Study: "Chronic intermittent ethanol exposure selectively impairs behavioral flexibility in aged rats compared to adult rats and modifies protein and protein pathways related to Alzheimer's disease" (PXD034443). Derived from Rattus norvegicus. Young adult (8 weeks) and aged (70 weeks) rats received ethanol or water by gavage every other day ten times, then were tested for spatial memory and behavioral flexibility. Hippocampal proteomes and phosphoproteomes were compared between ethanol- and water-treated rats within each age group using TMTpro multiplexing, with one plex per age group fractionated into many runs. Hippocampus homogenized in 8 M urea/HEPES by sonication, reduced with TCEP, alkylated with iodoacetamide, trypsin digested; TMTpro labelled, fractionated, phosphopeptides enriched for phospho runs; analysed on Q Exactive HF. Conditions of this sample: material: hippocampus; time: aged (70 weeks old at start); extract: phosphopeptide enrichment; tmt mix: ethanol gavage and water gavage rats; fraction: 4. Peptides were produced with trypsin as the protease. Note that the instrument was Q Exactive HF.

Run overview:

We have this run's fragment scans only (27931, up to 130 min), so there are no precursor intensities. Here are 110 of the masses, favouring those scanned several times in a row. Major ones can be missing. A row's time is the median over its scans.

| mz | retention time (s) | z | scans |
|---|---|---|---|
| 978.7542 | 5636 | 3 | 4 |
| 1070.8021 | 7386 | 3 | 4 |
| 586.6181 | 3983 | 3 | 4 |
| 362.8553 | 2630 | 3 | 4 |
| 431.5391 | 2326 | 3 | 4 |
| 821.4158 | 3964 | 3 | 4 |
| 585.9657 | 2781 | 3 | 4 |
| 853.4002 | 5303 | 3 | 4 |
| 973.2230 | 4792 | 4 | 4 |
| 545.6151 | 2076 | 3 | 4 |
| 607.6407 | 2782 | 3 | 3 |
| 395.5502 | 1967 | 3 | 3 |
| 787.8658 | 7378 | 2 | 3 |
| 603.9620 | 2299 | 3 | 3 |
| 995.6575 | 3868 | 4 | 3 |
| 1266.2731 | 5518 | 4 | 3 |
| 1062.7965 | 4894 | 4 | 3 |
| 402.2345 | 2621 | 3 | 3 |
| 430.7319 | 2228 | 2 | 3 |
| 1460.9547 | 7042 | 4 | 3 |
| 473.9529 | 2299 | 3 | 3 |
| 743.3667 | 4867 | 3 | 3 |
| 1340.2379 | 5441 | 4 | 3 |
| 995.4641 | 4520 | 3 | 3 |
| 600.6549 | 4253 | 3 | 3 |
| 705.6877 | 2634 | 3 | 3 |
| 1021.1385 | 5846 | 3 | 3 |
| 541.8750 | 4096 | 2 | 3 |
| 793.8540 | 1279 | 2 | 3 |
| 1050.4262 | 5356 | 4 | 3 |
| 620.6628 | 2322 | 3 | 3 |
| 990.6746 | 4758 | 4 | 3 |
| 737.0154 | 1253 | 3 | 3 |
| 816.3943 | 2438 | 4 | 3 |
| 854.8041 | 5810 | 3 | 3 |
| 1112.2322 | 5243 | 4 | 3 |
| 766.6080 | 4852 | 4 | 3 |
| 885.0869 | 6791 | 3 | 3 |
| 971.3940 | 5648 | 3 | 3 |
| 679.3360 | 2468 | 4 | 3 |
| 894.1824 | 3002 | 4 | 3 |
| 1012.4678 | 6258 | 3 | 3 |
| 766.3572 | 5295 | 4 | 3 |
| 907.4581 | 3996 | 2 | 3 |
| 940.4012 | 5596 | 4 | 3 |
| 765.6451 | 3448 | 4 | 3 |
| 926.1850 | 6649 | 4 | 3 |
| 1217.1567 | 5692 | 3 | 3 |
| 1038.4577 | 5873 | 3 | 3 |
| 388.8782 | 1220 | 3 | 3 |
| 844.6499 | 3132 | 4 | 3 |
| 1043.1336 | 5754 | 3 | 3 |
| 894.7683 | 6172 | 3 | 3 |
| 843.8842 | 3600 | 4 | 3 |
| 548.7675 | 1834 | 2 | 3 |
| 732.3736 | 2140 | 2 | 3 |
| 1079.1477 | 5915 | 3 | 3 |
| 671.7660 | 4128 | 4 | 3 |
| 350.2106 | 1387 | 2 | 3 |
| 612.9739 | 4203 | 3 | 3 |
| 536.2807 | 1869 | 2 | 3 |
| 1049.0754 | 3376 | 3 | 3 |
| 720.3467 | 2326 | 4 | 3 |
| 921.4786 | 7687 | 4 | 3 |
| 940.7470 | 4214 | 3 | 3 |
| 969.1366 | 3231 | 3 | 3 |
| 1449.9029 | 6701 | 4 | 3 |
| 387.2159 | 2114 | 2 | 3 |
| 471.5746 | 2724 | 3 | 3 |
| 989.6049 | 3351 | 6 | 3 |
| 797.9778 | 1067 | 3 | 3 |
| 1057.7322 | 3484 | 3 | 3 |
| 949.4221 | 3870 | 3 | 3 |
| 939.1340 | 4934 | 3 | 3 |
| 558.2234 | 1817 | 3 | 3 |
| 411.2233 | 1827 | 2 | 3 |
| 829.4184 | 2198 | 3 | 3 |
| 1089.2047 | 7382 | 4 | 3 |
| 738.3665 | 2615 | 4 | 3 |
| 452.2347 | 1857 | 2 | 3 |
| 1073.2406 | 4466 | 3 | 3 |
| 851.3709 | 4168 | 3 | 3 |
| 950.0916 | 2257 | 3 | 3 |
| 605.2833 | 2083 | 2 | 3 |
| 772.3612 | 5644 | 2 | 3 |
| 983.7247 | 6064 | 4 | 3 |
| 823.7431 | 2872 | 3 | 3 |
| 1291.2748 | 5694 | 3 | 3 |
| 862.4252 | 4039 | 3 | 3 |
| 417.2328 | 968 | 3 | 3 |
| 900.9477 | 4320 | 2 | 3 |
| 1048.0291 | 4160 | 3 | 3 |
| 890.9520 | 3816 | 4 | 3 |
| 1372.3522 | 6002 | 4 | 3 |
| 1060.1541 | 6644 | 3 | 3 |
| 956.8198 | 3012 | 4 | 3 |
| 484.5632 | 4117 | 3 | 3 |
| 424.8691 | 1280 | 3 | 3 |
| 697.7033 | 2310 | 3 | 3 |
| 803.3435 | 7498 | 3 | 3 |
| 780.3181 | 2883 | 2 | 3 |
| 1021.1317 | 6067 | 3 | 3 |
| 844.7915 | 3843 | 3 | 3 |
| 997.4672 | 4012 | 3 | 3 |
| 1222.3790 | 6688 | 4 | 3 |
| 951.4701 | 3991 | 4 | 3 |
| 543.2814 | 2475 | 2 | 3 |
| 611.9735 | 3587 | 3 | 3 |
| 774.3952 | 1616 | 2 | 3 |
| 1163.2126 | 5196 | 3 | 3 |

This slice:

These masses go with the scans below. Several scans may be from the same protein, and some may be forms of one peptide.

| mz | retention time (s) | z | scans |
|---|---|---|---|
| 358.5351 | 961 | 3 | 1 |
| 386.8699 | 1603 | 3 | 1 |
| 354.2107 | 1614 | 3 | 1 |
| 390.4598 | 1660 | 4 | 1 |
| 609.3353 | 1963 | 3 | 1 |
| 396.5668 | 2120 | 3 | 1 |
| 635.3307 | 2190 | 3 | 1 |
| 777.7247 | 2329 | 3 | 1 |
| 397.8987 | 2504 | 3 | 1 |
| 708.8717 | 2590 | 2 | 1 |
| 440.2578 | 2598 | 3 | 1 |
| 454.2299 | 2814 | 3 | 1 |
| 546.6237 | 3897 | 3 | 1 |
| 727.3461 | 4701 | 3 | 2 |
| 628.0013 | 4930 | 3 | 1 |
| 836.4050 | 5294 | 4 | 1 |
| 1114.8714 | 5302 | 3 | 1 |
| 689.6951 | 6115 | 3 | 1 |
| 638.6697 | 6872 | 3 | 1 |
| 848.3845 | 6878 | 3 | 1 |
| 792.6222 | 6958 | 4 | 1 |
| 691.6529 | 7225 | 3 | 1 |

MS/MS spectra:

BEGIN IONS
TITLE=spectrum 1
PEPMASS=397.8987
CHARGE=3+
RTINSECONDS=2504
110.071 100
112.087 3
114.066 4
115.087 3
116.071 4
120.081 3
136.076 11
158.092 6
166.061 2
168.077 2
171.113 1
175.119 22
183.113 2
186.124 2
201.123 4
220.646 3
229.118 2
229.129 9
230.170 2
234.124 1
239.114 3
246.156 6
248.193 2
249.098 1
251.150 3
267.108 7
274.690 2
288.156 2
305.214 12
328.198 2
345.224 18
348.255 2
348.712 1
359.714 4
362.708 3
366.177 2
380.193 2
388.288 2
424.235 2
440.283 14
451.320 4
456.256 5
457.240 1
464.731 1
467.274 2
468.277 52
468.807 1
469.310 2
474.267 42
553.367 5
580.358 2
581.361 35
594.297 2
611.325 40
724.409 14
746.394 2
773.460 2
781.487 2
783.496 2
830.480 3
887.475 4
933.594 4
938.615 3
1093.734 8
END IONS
What each peak is: 175.119 y(1); 246.156 y(2); 345.224 y(3); 474.267 y(4); 611.325 y(5); 724.409 y(6); 362.708 y(6)^2; 468.277 b(1); 581.361 b(2); 359.714 b(3)^2; 424.235 b(4)^2; 158.092 y(1)-17; 229.129 y(2)-17; 328.198 y(3)-17; 456.256 y(4)-18; 457.240 y(4)-17; 594.297 y(5)-17; 440.283 a(1); 553.367 a(2); 171.113 int. VA; 201.123 int. EV-28; 229.118 int. EV; 239.114 int. HE-28; 249.098 int. HE-18; 251.150 int. LH; 267.108 int. HE; 366.177 int. HEV; 380.193 int. LHE; 110.071 immonium H; 112.087 immonium R-17; 136.076 immonium Y; 305.214 whole tag
Shortlist:
- (tmtpro)-YLHEVAR, 80%
- (tmtpro)-YIHEVAR, 15%

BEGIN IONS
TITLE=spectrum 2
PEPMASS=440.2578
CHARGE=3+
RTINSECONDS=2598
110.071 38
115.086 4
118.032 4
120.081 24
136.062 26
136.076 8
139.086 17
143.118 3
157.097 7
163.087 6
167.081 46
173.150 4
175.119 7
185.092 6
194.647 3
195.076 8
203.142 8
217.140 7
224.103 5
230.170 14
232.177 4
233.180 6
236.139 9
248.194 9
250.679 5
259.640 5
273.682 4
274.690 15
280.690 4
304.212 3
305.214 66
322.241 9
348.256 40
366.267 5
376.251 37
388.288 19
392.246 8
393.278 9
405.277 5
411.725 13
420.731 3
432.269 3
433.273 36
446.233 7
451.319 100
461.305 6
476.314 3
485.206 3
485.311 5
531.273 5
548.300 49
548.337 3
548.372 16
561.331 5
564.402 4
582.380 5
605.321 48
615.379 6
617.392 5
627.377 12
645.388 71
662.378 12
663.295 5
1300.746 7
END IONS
What each peak is: 451.319 y(1); 548.372 y(2); 274.690 y(2)^2; 617.392 y(3); 433.273 b(1); 548.300 b(2); 605.321 b(3); 531.273 b(2)-17; 405.277 a(1); 224.103 int. GPS(-h2o); 305.214 whole tag
Shortlist:
- (tmtpro)-QDGPS(-h2o)PK(tmtpro), 90%

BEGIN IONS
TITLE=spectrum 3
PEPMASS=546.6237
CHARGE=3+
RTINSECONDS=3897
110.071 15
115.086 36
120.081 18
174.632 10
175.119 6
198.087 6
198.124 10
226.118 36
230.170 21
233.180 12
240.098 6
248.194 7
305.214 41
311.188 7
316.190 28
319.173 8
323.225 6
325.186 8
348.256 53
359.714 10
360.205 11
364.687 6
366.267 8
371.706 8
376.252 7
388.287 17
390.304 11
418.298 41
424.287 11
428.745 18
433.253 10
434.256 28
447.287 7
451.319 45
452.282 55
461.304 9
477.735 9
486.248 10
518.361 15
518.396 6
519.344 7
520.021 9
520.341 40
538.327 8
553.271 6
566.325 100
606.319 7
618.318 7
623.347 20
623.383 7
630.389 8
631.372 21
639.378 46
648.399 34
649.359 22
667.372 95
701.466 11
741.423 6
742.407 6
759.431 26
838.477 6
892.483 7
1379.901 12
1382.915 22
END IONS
What each peak is: 451.319 y(1); 618.318 y(2); 486.248 y(5)^2; 452.282 b(1); 566.325 b(2); 667.372 b(3); 892.483 b(5); 520.341 y(2)-98; 648.399 y(3)-98; 364.687 y(3)-18^2; 477.735 y(5)-17^2; 649.359 b(3)-18; 424.287 a(1); 538.327 a(2); 639.378 a(3); 198.124 int. PQ-28; 226.118 int. PQ; 120.081 immonium F; 305.214 whole tag
Shortlist:
- (tmtpro)-FNTPQQS(ph)K(tmtpro), 90%

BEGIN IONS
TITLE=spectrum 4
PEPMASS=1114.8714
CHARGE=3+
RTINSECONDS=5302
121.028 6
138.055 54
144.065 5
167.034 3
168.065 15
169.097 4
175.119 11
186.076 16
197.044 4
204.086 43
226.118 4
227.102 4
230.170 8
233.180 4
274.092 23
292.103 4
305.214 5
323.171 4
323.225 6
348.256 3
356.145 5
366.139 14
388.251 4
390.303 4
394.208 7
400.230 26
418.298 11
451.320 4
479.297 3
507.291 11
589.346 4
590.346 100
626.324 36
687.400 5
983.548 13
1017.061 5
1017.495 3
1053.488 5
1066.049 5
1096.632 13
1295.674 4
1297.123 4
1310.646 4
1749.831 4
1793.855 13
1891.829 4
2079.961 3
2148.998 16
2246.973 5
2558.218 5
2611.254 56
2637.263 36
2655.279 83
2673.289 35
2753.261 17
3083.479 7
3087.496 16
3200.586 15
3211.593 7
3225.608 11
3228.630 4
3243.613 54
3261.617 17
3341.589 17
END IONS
What each peak is: 175.119 y(1); 400.230 y(3); 626.324 y(5); 1891.829 y(16); 2246.973 y(19); 2753.261 y(24); 418.298 b(1); 590.346 b(3); 687.400 b(4); 983.548 b(7); 1096.632 b(8); 1793.855 y(16)-98; 2148.998 y(19)-98; 2558.218 y(23)-98; 2655.279 y(24)-98; 390.303 a(1); 323.171 int. PPQ; 356.145 int. PEE; 394.208 int. PPQA; 507.291 int. PPQAL; 305.214 whole tag
Shortlist:
- (tmtpro)-IGDPPQALPEEPMEVQGAERTS(ph)PEPQR, 85%
- (tmtpro)-IGDPPQALPEEPMEVQGAERT(ph)SPEPQR, 5%

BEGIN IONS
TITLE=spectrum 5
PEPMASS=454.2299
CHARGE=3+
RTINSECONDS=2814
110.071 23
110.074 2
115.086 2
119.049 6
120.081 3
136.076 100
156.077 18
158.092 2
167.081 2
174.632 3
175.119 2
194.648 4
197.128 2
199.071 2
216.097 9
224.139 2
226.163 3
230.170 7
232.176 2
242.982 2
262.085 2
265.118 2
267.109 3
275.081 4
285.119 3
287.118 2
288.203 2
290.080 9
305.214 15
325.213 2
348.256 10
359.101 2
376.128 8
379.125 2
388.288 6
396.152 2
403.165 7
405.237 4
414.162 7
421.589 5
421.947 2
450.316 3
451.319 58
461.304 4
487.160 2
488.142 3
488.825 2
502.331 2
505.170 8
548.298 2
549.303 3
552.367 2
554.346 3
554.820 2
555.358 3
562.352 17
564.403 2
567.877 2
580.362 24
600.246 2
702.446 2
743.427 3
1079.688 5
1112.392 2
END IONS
What each peak is: 451.319 y(1); 226.163 y(1)^2; 580.362 y(2); 743.427 y(3); 216.097 b(2); 376.128 b(3); 505.170 b(4); 562.352 y(2)-18; 199.071 b(2)-17; 359.101 b(3)-17; 487.160 b(4)-18; 488.142 b(4)-17; 600.246 b(5)-18; 262.085 int. C(cam)E-28; 275.081 int. NC(cam); 290.080 int. C(cam)E; 403.165 int. C(cam)EL; 136.076 immonium Y; 305.214 whole tag
Shortlist:
- TNC(cam)ELYEK(tmtpro), 99%

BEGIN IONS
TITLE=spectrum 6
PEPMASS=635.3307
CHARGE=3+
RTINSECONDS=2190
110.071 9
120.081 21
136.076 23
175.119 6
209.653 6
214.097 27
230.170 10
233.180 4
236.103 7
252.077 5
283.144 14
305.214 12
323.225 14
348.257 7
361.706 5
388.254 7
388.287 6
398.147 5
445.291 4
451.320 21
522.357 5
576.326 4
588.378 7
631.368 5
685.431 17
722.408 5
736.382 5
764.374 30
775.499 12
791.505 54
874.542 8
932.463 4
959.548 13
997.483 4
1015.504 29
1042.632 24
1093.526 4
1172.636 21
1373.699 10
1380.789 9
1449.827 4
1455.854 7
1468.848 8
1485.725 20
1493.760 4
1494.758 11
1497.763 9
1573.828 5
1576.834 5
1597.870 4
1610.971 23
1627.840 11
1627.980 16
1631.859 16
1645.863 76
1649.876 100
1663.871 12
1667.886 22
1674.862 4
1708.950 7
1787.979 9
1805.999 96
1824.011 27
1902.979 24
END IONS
What each peak is: 451.320 y(1); 791.505 y(4); 764.374 b(5); 932.463 b(7); 874.542 y(5)-98; 1042.632 y(7)-98; 1015.504 b(8)-98; 736.382 a(5); 305.214 whole tag
Shortlist:
- (tmtpro)-GSGEEPAT(ph)PSRK(tmtpro), 90%

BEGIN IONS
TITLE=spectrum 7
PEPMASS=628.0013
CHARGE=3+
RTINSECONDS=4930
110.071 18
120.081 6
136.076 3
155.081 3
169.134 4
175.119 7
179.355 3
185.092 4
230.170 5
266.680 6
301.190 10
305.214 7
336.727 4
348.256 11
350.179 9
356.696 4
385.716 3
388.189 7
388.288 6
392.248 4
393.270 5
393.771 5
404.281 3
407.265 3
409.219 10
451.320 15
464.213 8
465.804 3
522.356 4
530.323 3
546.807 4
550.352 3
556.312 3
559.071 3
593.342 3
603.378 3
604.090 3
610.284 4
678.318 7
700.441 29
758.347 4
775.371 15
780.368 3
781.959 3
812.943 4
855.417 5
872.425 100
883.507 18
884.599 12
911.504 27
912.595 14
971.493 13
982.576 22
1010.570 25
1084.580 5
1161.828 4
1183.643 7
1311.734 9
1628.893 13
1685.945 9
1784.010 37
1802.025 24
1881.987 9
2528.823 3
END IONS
What each peak is: 175.119 y(1); 409.219 y(3); 678.318 y(6); 775.371 y(7); 388.189 y(7)^2; 872.425 y(8); 971.493 y(9); 1084.580 y(10); 1183.643 y(11); 266.680 b(2)^2; 350.179 b(3)^2; 911.504 b(5); 1010.570 b(6); 758.347 y(7)-17; 301.190 b(3)-98^2; 700.441 b(4)-98; 407.265 b(5)-98^2; 912.595 b(6)-98; 348.256 a(1); 883.507 a(5); 982.576 a(6); 1881.987 parent; 155.081 int. PG; 464.213 int. PPGPD; 120.081 immonium F; 305.214 whole tag
Shortlist:
- (tmtpro)-ARS(ph)VLVPPGPDSFR, 99%

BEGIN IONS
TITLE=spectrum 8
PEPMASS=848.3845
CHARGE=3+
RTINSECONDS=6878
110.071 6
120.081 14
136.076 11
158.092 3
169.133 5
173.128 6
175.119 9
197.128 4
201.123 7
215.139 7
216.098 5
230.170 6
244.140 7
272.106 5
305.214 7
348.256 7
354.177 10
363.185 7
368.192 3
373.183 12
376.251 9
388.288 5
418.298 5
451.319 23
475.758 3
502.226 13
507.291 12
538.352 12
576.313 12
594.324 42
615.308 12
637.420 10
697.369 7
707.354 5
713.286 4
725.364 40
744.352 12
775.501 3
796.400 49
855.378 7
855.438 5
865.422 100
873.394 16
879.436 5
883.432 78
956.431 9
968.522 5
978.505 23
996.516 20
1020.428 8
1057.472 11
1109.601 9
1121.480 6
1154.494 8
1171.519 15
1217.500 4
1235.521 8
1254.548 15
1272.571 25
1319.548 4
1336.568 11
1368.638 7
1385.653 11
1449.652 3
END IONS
What each peak is: 175.119 y(1); 713.286 y(5); 376.251 b(1); 507.291 b(2); 594.324 b(3); 725.364 b(4); 796.400 b(5); 883.432 b(6); 996.516 b(7); 1109.601 b(8); 158.092 y(1)-17; 244.140 y(2)-98; 373.183 y(3)-98; 502.226 y(4)-98; 615.308 y(5)-98; 744.352 y(6)-98; 873.394 y(7)-98; 1020.428 y(8)-98; 1121.480 y(9)-98; 1235.521 y(10)-98; 1336.568 y(11)-98; 1449.652 y(12)-98; 576.313 b(3)-18; 707.354 b(4)-18; 865.422 b(6)-18; 978.505 b(7)-18; 348.256 a(1); 697.369 a(4); 855.438 a(6); 968.522 a(7); 173.128 int. SI-28; 197.128 int. LT-18; 201.123 int. SI; 215.139 int. LT; 216.098 int. TN; 305.214 whole tag
Shortlist:
- (tmtpro)-AMSMASILTNTM(ox)EELEES(ph)R, 99%

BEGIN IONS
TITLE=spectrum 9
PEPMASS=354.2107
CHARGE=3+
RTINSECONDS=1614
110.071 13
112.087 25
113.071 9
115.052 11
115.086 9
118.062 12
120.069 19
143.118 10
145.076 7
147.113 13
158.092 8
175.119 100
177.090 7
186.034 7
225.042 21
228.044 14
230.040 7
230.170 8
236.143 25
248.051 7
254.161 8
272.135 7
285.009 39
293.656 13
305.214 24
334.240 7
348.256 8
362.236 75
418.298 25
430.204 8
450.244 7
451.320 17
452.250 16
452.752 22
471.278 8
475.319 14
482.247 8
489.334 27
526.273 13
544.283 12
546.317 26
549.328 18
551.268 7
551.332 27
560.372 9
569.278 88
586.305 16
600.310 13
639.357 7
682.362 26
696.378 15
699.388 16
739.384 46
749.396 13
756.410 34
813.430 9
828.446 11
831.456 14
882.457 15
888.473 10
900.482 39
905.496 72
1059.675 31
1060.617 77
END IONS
What each peak is: 175.119 y(1); 471.278 y(4); 236.143 y(4)^2; 586.305 y(5); 293.656 y(5)^2; 699.388 y(6); 362.236 b(1); 475.319 b(2); 158.092 y(1)-17; 569.278 y(5)-17; 682.362 y(6)-17; 334.240 a(1); 1060.617 parent; 112.087 immonium R-17; 305.214 whole tag
Shortlist:
- (tmtpro)-GLDS(-h2o)ARR, 85%

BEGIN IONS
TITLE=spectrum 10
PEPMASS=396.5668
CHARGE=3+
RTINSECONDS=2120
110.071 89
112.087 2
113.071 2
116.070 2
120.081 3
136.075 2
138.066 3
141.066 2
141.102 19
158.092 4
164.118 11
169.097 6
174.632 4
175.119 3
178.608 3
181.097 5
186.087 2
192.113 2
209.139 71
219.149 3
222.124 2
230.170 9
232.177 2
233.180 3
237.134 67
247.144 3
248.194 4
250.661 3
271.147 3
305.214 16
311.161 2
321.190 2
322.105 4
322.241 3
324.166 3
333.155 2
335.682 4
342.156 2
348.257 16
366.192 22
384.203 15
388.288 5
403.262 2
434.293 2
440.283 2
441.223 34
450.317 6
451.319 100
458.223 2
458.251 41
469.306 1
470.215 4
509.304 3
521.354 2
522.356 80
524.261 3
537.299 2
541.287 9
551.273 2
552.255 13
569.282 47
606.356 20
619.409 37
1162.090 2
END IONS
What each peak is: 451.319 y(1); 522.356 y(2); 619.409 y(3); 237.134 b(2); 384.203 b(3); 441.223 b(4); 569.282 b(5); 434.293 y(1)-17; 366.192 b(3)-18; 551.273 b(5)-18; 552.255 b(5)-17; 209.139 a(2); 541.287 a(5); 141.102 int. PA-28; 158.092 int. GQ-28; 169.097 int. PA; 186.087 int. GQ; 219.149 int. VF-28; 247.144 int. VF; 333.155 int. FGQ; 110.071 immonium H; 120.081 immonium F; 305.214 whole tag
Shortlist:
- HVFGQPAK(tmtpro), 99%

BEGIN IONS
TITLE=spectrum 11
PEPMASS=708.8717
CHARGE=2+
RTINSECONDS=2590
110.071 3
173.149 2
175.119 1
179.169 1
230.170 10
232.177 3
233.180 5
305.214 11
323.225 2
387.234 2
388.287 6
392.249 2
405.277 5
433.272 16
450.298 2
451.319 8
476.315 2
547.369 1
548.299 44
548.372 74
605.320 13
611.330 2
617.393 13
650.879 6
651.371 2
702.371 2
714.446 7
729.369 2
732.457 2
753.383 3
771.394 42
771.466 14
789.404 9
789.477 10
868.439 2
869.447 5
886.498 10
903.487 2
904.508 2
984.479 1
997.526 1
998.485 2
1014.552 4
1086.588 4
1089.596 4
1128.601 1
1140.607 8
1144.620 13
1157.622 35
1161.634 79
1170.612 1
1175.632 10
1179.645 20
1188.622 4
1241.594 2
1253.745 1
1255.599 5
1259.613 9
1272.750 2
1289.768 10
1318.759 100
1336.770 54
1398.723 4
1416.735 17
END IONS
Compared with scan 2, the neutral mass is about 97.98 Da heavier. Recurring here: that scan's b(1), b(2), b(3), y(1) and y(2).
What each peak is: 451.319 y(1); 548.372 y(2); 869.447 y(5); 984.479 y(6); 433.272 b(1); 548.299 b(2); 605.320 b(3); 702.371 b(4); 617.393 y(3)-98; 714.446 y(4)-98; 771.466 y(5)-98; 886.498 y(6)-98; 771.394 b(5)-98; 868.439 b(6)-98; 405.277 a(1); 1416.735 parent; 305.214 whole tag
Shortlist:
- (tmtpro)-QDGPS(ph)PK(tmtpro), 99%

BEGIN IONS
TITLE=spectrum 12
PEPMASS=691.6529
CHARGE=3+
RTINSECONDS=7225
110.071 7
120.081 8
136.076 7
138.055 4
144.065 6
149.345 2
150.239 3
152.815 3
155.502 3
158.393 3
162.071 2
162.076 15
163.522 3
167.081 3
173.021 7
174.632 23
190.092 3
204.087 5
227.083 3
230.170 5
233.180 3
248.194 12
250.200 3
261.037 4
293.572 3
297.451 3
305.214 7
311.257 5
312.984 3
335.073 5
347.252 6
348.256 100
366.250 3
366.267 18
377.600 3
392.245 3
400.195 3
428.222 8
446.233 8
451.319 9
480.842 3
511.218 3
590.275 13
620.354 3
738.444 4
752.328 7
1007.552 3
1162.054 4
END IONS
What each peak is: none
Shortlist: unassigned

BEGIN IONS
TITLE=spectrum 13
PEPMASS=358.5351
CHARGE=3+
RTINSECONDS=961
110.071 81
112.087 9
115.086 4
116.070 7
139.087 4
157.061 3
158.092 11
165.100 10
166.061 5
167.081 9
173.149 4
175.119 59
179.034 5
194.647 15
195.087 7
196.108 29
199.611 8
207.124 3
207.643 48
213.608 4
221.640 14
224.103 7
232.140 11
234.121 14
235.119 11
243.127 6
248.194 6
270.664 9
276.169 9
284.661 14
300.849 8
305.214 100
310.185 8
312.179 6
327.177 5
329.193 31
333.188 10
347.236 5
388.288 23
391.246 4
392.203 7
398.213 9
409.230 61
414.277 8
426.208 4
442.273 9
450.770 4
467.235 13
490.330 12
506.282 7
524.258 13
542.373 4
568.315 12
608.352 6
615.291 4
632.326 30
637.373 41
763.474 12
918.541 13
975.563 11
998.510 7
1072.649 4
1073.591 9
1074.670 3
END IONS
What each peak is: 175.119 y(1); 312.179 y(2); 409.230 y(3); 506.282 y(4); 632.326 y(6); 442.273 b(1); 221.640 b(1)^2; 568.315 b(3); 284.661 b(3)^2; 333.188 b(4)^2; 158.092 y(1)-17; 392.203 y(3)-17; 414.277 a(1); 1073.591 parent; 224.103 int. GS(-h2o)P; 110.071 immonium H; 112.087 immonium R-17; 305.214 whole tag
Shortlist:
- (tmtpro)-HGS(-h2o)PPHR, 90%

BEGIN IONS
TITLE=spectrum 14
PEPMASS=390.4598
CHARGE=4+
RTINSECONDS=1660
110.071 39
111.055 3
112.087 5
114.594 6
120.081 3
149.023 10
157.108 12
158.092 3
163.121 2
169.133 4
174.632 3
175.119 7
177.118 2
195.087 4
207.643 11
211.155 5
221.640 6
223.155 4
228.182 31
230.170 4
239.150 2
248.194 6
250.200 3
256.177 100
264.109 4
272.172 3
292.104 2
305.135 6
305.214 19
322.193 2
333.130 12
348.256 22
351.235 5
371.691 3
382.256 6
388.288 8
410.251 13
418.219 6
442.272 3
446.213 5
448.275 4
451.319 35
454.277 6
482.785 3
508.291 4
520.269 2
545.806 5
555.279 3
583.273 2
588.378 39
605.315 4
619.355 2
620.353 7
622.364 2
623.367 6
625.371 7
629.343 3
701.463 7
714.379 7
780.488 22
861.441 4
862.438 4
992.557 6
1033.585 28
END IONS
What each peak is: 442.272 b(1); 221.640 b(1)^2; 714.379 b(9)^2; 622.364 b(8)-17^2; 110.071 immonium H; 305.214 whole tag
Shortlist:
- (tmtpro)-HSLLQTLYS(ph)I, 25%
- (tmtpro)-HS(ph)LLQTLYSI, 10%
- (tmtpro)-HSLLQTLY(ph)SI, 10%
- (tmtpro)-HSLLQT(ph)LYSI, 10%

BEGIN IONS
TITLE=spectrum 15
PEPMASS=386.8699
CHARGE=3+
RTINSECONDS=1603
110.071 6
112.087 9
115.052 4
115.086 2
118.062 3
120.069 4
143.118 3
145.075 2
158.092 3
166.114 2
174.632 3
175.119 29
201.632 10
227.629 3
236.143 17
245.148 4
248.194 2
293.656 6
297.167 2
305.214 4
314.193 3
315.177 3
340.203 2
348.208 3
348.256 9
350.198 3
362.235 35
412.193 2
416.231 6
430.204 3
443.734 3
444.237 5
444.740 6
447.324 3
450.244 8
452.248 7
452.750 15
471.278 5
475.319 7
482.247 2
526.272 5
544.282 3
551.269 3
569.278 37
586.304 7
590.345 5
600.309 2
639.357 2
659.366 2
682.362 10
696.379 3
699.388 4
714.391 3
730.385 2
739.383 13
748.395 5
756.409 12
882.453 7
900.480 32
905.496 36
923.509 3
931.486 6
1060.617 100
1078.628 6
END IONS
Against scan 9, the neutral mass is about 97.98 Da heavier. Shared peaks include that scan's b(1), b(2) and y(1).
What each peak is: 175.119 y(1); 166.114 y(2)^2; 201.632 y(3)^2; 362.235 b(1); 475.319 b(2); 590.345 b(3); 158.092 y(1)-17; 314.193 y(2)-17; 471.278 y(4)-98; 236.143 y(4)-98^2; 586.304 y(5)-98; 293.656 y(5)-98^2; 699.388 y(6)-98; 350.198 y(6)-98^2; 659.366 b(4)-98; 447.324 a(2); 112.087 immonium R-17; 305.214 whole tag
Shortlist:
- (tmtpro)-GLDS(ph)ARR, 99%

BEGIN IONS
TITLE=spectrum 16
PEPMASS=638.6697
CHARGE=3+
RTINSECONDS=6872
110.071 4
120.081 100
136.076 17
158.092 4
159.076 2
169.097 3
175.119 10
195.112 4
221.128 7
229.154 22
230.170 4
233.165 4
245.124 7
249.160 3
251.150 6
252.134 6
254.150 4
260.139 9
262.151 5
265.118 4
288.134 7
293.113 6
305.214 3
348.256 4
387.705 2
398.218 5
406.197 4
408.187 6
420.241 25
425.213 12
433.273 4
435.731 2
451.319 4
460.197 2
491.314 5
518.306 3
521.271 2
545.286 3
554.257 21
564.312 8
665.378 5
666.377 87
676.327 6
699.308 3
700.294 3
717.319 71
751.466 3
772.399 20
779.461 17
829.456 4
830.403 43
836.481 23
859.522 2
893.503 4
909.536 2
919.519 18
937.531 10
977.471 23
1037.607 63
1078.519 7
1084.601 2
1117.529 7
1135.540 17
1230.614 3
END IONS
What each peak is: 175.119 y(1); 262.151 y(2); 425.213 y(3); 554.257 y(4); 717.319 y(5); 830.403 y(6); 977.471 y(7); 1078.519 y(8); 1135.540 y(9); 420.241 b(1); 666.377 b(3); 779.461 b(4); 836.481 b(5); 937.531 b(6); 1084.601 b(7); 158.092 y(1)-17; 245.124 y(2)-17; 408.187 y(3)-17; 699.308 y(5)-18; 700.294 y(5)-17; 1117.529 y(9)-18; 1230.614 y(10)-18; 919.519 b(6)-18; 491.314 a(2); 751.466 a(4); 909.536 a(6); 159.076 int. GT; 265.118 int. YE-28; 293.113 int. YE; 406.197 int. LYE; 120.081 immonium F; 136.076 immonium Y; 305.214 whole tag
Shortlist:
- (tmtpro)-DVFLGTFLYEYSR, 99%

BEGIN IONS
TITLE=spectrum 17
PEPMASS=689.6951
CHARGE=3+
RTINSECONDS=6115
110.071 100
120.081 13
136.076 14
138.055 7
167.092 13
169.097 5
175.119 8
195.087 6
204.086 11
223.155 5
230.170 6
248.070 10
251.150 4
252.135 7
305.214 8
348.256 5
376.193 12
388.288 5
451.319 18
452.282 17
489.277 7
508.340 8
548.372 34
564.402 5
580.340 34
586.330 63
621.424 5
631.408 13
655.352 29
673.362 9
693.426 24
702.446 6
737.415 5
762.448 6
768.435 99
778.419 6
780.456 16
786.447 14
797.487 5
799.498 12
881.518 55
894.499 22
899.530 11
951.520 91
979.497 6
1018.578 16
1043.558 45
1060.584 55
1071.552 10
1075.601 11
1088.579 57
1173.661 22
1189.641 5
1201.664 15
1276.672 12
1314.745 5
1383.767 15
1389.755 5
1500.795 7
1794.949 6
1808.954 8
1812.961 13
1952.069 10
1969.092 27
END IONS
What each peak is: 175.119 y(1); 376.193 y(4); 489.277 y(5); 586.330 y(6); 979.497 y(9); 452.282 b(1); 580.340 b(2); 693.426 b(3); 780.456 b(4); 894.499 b(5); 951.520 b(6); 1088.579 b(7); 1201.664 b(8); 1314.745 b(9); 655.352 y(7)-98; 768.435 y(8)-98; 881.518 y(9)-98; 1018.578 y(10)-98; 1075.601 y(11)-98; 1189.641 y(12)-98; 1276.672 y(13)-98; 1389.755 y(14)-98; 762.448 b(4)-18; 1071.552 b(7)-17; 1383.767 b(10)-98; 1060.584 a(7); 1173.661 a(8); 167.092 int. GH-28; 195.087 int. GH; 223.155 int. HL-28; 251.150 int. HL; 110.071 immonium H; 120.081 immonium F; 305.214 whole tag
Shortlist:
- (tmtpro)-FQLSNGHLLS(ph)PLGSGR, 99%

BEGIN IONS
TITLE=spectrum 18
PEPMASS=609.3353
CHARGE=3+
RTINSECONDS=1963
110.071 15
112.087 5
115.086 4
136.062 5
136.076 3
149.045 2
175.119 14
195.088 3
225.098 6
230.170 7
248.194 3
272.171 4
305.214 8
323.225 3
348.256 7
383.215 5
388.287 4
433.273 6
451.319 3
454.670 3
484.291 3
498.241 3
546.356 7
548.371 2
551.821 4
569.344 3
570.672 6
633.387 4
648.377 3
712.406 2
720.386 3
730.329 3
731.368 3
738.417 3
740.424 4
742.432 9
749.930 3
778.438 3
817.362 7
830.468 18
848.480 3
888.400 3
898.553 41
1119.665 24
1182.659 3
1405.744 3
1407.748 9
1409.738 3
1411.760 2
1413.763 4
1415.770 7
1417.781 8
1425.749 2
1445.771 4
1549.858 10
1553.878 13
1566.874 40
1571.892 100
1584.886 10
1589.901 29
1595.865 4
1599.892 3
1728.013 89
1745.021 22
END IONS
What each peak is: 175.119 y(1); 898.553 y(5); 433.273 b(1); 546.356 b(2); 633.387 b(3); 484.291 y(6)-98^2; 1182.659 y(8)-98; 648.377 y(9)-98^2; 830.468 b(5)-98; 110.071 immonium H; 112.087 immonium R-17; 305.214 whole tag
Shortlist:
- (tmtpro)-QLSQS(ph)PGHK(tmtpro)R, 90%

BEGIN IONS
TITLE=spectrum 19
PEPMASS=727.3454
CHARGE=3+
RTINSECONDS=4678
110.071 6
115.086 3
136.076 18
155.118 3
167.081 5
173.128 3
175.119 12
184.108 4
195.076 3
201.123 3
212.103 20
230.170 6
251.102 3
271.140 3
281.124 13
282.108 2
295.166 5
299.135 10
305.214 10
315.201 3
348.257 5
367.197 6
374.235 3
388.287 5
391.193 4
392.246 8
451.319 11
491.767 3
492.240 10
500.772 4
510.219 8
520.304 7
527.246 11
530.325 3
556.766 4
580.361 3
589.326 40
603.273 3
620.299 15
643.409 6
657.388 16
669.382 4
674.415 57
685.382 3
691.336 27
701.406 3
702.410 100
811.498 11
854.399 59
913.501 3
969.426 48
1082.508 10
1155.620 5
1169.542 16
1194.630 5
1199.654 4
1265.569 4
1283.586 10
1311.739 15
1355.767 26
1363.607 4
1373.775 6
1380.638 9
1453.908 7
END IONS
What each peak is: 175.119 y(1); 391.193 y(3); 492.240 y(4); 620.299 y(5); 691.336 y(6); 854.399 y(7); 969.426 y(8); 1082.508 y(9); 1169.542 y(10); 1283.586 y(11); 1380.638 y(12); 392.246 b(1); 520.304 b(2); 603.273 y(5)-17; 1265.569 y(11)-18; 1363.607 y(12)-17; 589.326 b(3)-98; 702.410 b(4)-98; 913.501 b(6)-98; 173.128 int. SL-28; 184.108 int. PN-28; 201.123 int. SL; 212.103 int. PN; 281.124 int. PNS-18; 299.135 int. PNS; 527.246 int. PNSLD; 136.076 immonium Y; 305.214 whole tag
Shortlist:
- (tmtpro)-SQS(ph)LPNSLDYAQTSER, 99%

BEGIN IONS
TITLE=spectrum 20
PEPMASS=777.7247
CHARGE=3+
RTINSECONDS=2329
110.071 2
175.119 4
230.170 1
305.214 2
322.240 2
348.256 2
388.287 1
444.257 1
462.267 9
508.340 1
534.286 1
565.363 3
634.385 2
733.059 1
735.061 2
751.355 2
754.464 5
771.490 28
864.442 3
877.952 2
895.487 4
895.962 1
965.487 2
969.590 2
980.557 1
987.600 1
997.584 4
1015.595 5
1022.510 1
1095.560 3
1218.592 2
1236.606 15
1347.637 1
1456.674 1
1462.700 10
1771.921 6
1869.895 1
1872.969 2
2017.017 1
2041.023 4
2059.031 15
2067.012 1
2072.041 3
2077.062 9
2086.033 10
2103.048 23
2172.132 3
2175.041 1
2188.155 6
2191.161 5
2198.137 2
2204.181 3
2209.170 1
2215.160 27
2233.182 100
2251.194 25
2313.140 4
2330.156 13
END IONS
What each peak is: 175.119 y(1); 462.267 y(4); 751.355 y(7); 864.442 y(8); 965.487 y(9); 1236.606 y(12); 1462.700 y(14); 1095.560 b(6); 1869.895 b(14); 444.257 y(4)-18; 1218.592 y(12)-18; 1347.637 y(13)-18; 771.490 b(4)-98; 997.584 b(6)-98; 1771.921 b(14)-98; 1872.969 b(15)-98; 305.214 whole tag
Shortlist:
- (tmtpro)-RRAT(ph)PEPSSTLSSDTVSR, 99%

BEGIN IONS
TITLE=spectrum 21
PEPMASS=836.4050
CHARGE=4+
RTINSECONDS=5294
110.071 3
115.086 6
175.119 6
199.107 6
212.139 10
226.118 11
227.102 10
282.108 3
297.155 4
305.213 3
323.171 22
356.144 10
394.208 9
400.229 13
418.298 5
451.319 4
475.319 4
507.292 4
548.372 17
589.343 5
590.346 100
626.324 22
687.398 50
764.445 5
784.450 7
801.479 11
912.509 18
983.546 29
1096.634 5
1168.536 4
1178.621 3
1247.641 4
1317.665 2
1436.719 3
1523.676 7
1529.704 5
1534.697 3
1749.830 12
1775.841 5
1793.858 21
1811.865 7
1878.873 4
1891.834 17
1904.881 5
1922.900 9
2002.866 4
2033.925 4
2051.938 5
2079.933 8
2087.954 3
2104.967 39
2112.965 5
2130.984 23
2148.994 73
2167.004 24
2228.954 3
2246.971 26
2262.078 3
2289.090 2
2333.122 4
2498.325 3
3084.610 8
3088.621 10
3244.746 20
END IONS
Same neutral mass as scan 4, at another charge and at about the same time. Recurring here: that scan's b(4), b(7), b(8), y(1), y(3), y(5), y(16) and y(19).
What each peak is: 175.119 y(1); 400.229 y(3); 626.324 y(5); 1534.697 y(13); 1891.834 y(16); 2246.971 y(19); 418.298 b(1); 475.319 b(2); 590.346 b(3); 687.398 b(4); 784.450 b(5); 912.509 b(6); 983.546 b(7); 1096.634 b(8); 1436.719 y(13)-98; 1793.858 y(16)-98; 1922.900 y(17)-98; 2002.866 y(17)-18; 2051.938 y(18)-98; 2148.994 y(19)-98; 2228.954 y(19)-18; 2262.078 y(20)-98; 2333.122 y(21)-98; 199.107 int. PE-28; 226.118 int. PQ; 227.102 int. PE; 297.155 int. PQA; 323.171 int. PPQ; 356.144 int. PEE; 394.208 int. PPQA; 507.292 int. PPQAL; 305.213 whole tag
Shortlist:
- (tmtpro)-IGDPPQALPEEPMEVQGAERTS(ph)PEPQR, 90%
- (tmtpro)-IGDPPQALPEEPMEVQGAERT(ph)SPEPQR, 10%

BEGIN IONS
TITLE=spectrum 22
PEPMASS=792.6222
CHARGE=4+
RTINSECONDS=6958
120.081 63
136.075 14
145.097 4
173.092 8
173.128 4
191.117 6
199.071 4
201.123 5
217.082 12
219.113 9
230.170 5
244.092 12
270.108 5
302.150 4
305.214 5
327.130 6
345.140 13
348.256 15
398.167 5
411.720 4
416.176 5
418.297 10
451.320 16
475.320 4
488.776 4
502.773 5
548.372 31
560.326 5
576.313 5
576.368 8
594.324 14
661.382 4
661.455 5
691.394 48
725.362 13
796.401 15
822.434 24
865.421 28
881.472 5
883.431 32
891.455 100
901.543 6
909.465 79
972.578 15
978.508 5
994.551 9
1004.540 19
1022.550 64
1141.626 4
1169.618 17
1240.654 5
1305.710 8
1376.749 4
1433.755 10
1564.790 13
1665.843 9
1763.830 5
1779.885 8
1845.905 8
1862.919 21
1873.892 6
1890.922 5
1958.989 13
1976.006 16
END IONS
Compared with scan 8, the neutral mass is about 624.33 Da heavier. The peaks in common include that scan's b(3), b(4), b(5) and b(6).
What each peak is: 451.320 y(1); 1763.830 y(11); 594.324 b(3); 725.362 b(4); 796.401 b(5); 883.431 b(6); 1433.755 y(9)-98; 1564.790 y(10)-98; 1665.843 y(11)-98; 1779.885 y(12)-98; 576.313 b(3)-18; 865.421 b(6)-18; 978.508 b(7)-18; 348.256 a(1); 305.214 whole tag
Shortlist:
- (tmtpro)-AMSMASILT(ph)NTMEELEES(ph)RQK(tmtpro), 70%
- (tmtpro)-AMSMASILT(ph)NT(ph)MEELEESRQK(tmtpro), 10%
- (tmtpro)-AMSMAS(ph)ILTNTMEELEES(ph)RQK(tmtpro), 5%

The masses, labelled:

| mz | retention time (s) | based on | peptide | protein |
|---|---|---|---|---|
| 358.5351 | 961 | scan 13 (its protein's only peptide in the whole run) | (tmtpro)-HGS(-h2o)PPHR | Shf (rests on one peptide) |
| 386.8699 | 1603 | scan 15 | (tmtpro)-GLDS(ph)ARR | Coro1a |
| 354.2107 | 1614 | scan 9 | (tmtpro)-GLDS(-h2o)ARR | Coro1a |
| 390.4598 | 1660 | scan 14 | (tmtpro)-HSLLQTLYS(ph)I (only a guess) | Rangap1, if the peptide is right |
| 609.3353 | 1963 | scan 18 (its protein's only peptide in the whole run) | (tmtpro)-QLSQS(ph)PGHK(tmtpro)R | Pex1 (rests on one peptide) |
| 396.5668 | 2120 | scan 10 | HVFGQPAK(tmtpro) | Coro1a |
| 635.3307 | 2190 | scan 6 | (tmtpro)-GSGEEPAT(ph)PSRK(tmtpro) | Rangap1 |
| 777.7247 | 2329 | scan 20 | (tmtpro)-RRAT(ph)PEPSSTLSSDTVSR | Coro1a |
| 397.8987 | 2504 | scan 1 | (tmtpro)-YLHEVAR (I or L uncertain) | Alb (or a close relative) |
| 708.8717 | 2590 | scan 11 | (tmtpro)-QDGPS(ph)PK(tmtpro) | Unc5a |
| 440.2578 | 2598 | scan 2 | (tmtpro)-QDGPS(-h2o)PK(tmtpro) | Unc5a |
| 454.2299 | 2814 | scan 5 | TNC(cam)ELYEK(tmtpro) | Alb |
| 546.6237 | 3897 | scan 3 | (tmtpro)-FNTPQQS(ph)K(tmtpro) | Ola1 |
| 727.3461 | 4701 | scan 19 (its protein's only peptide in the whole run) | (tmtpro)-SQS(ph)LPNSLDYAQTSER | Rmdn3 (rests on one peptide) |
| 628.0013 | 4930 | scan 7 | (tmtpro)-ARS(ph)VLVPPGPDSFR | Scn2a |
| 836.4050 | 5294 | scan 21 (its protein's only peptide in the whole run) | (tmtpro)-IGDPPQALPEEPMEVQGAERTS(ph)PEPQR (site uncertain) | Bag6 (rests on one peptide) |
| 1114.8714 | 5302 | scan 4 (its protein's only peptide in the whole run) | (tmtpro)-IGDPPQALPEEPMEVQGAERTS(ph)PEPQR (site uncertain) | Bag6 (rests on one peptide) |
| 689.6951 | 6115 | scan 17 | (tmtpro)-FQLSNGHLLS(ph)PLGSGR | Unc5a |
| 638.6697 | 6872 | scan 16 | (tmtpro)-DVFLGTFLYEYSR | Alb |
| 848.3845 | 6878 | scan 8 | (tmtpro)-AMSMASILTNTM(ox)EELEES(ph)R | Scn2a |
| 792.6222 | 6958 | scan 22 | (tmtpro)-AMSMASILT(ph)NTMEELEES(ph)RQK(tmtpro) (site uncertain) | Scn2a |
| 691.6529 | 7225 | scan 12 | unlabelled | - |

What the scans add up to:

- Scans 1, 5 and 16: 3 peptides of Albumin (Alb, P02770). These scans cover residues 162-168, 348-360 and 414-421 of its 608 residues. 1 of the peptides could also come from a close relative.
- Scans 2, 11 and 17: 2 peptides of Netrin receptor UNC5A (Unc5a, O08721). These scans cover residues 441-463 of its 898 residues.
- Scans 7, 8 and 22: 3 peptides of Sodium channel protein type 2 subunit alpha (Scn2a, P04775). These scans cover residues 2-15 and 704-724 of its 2005 residues.
- Scans 9, 10, 15 and 20: 3 peptides of Coronin-1A (Coro1a, Q91ZN1). These scans cover residues 13-20 and 409-432 of its 461 residues.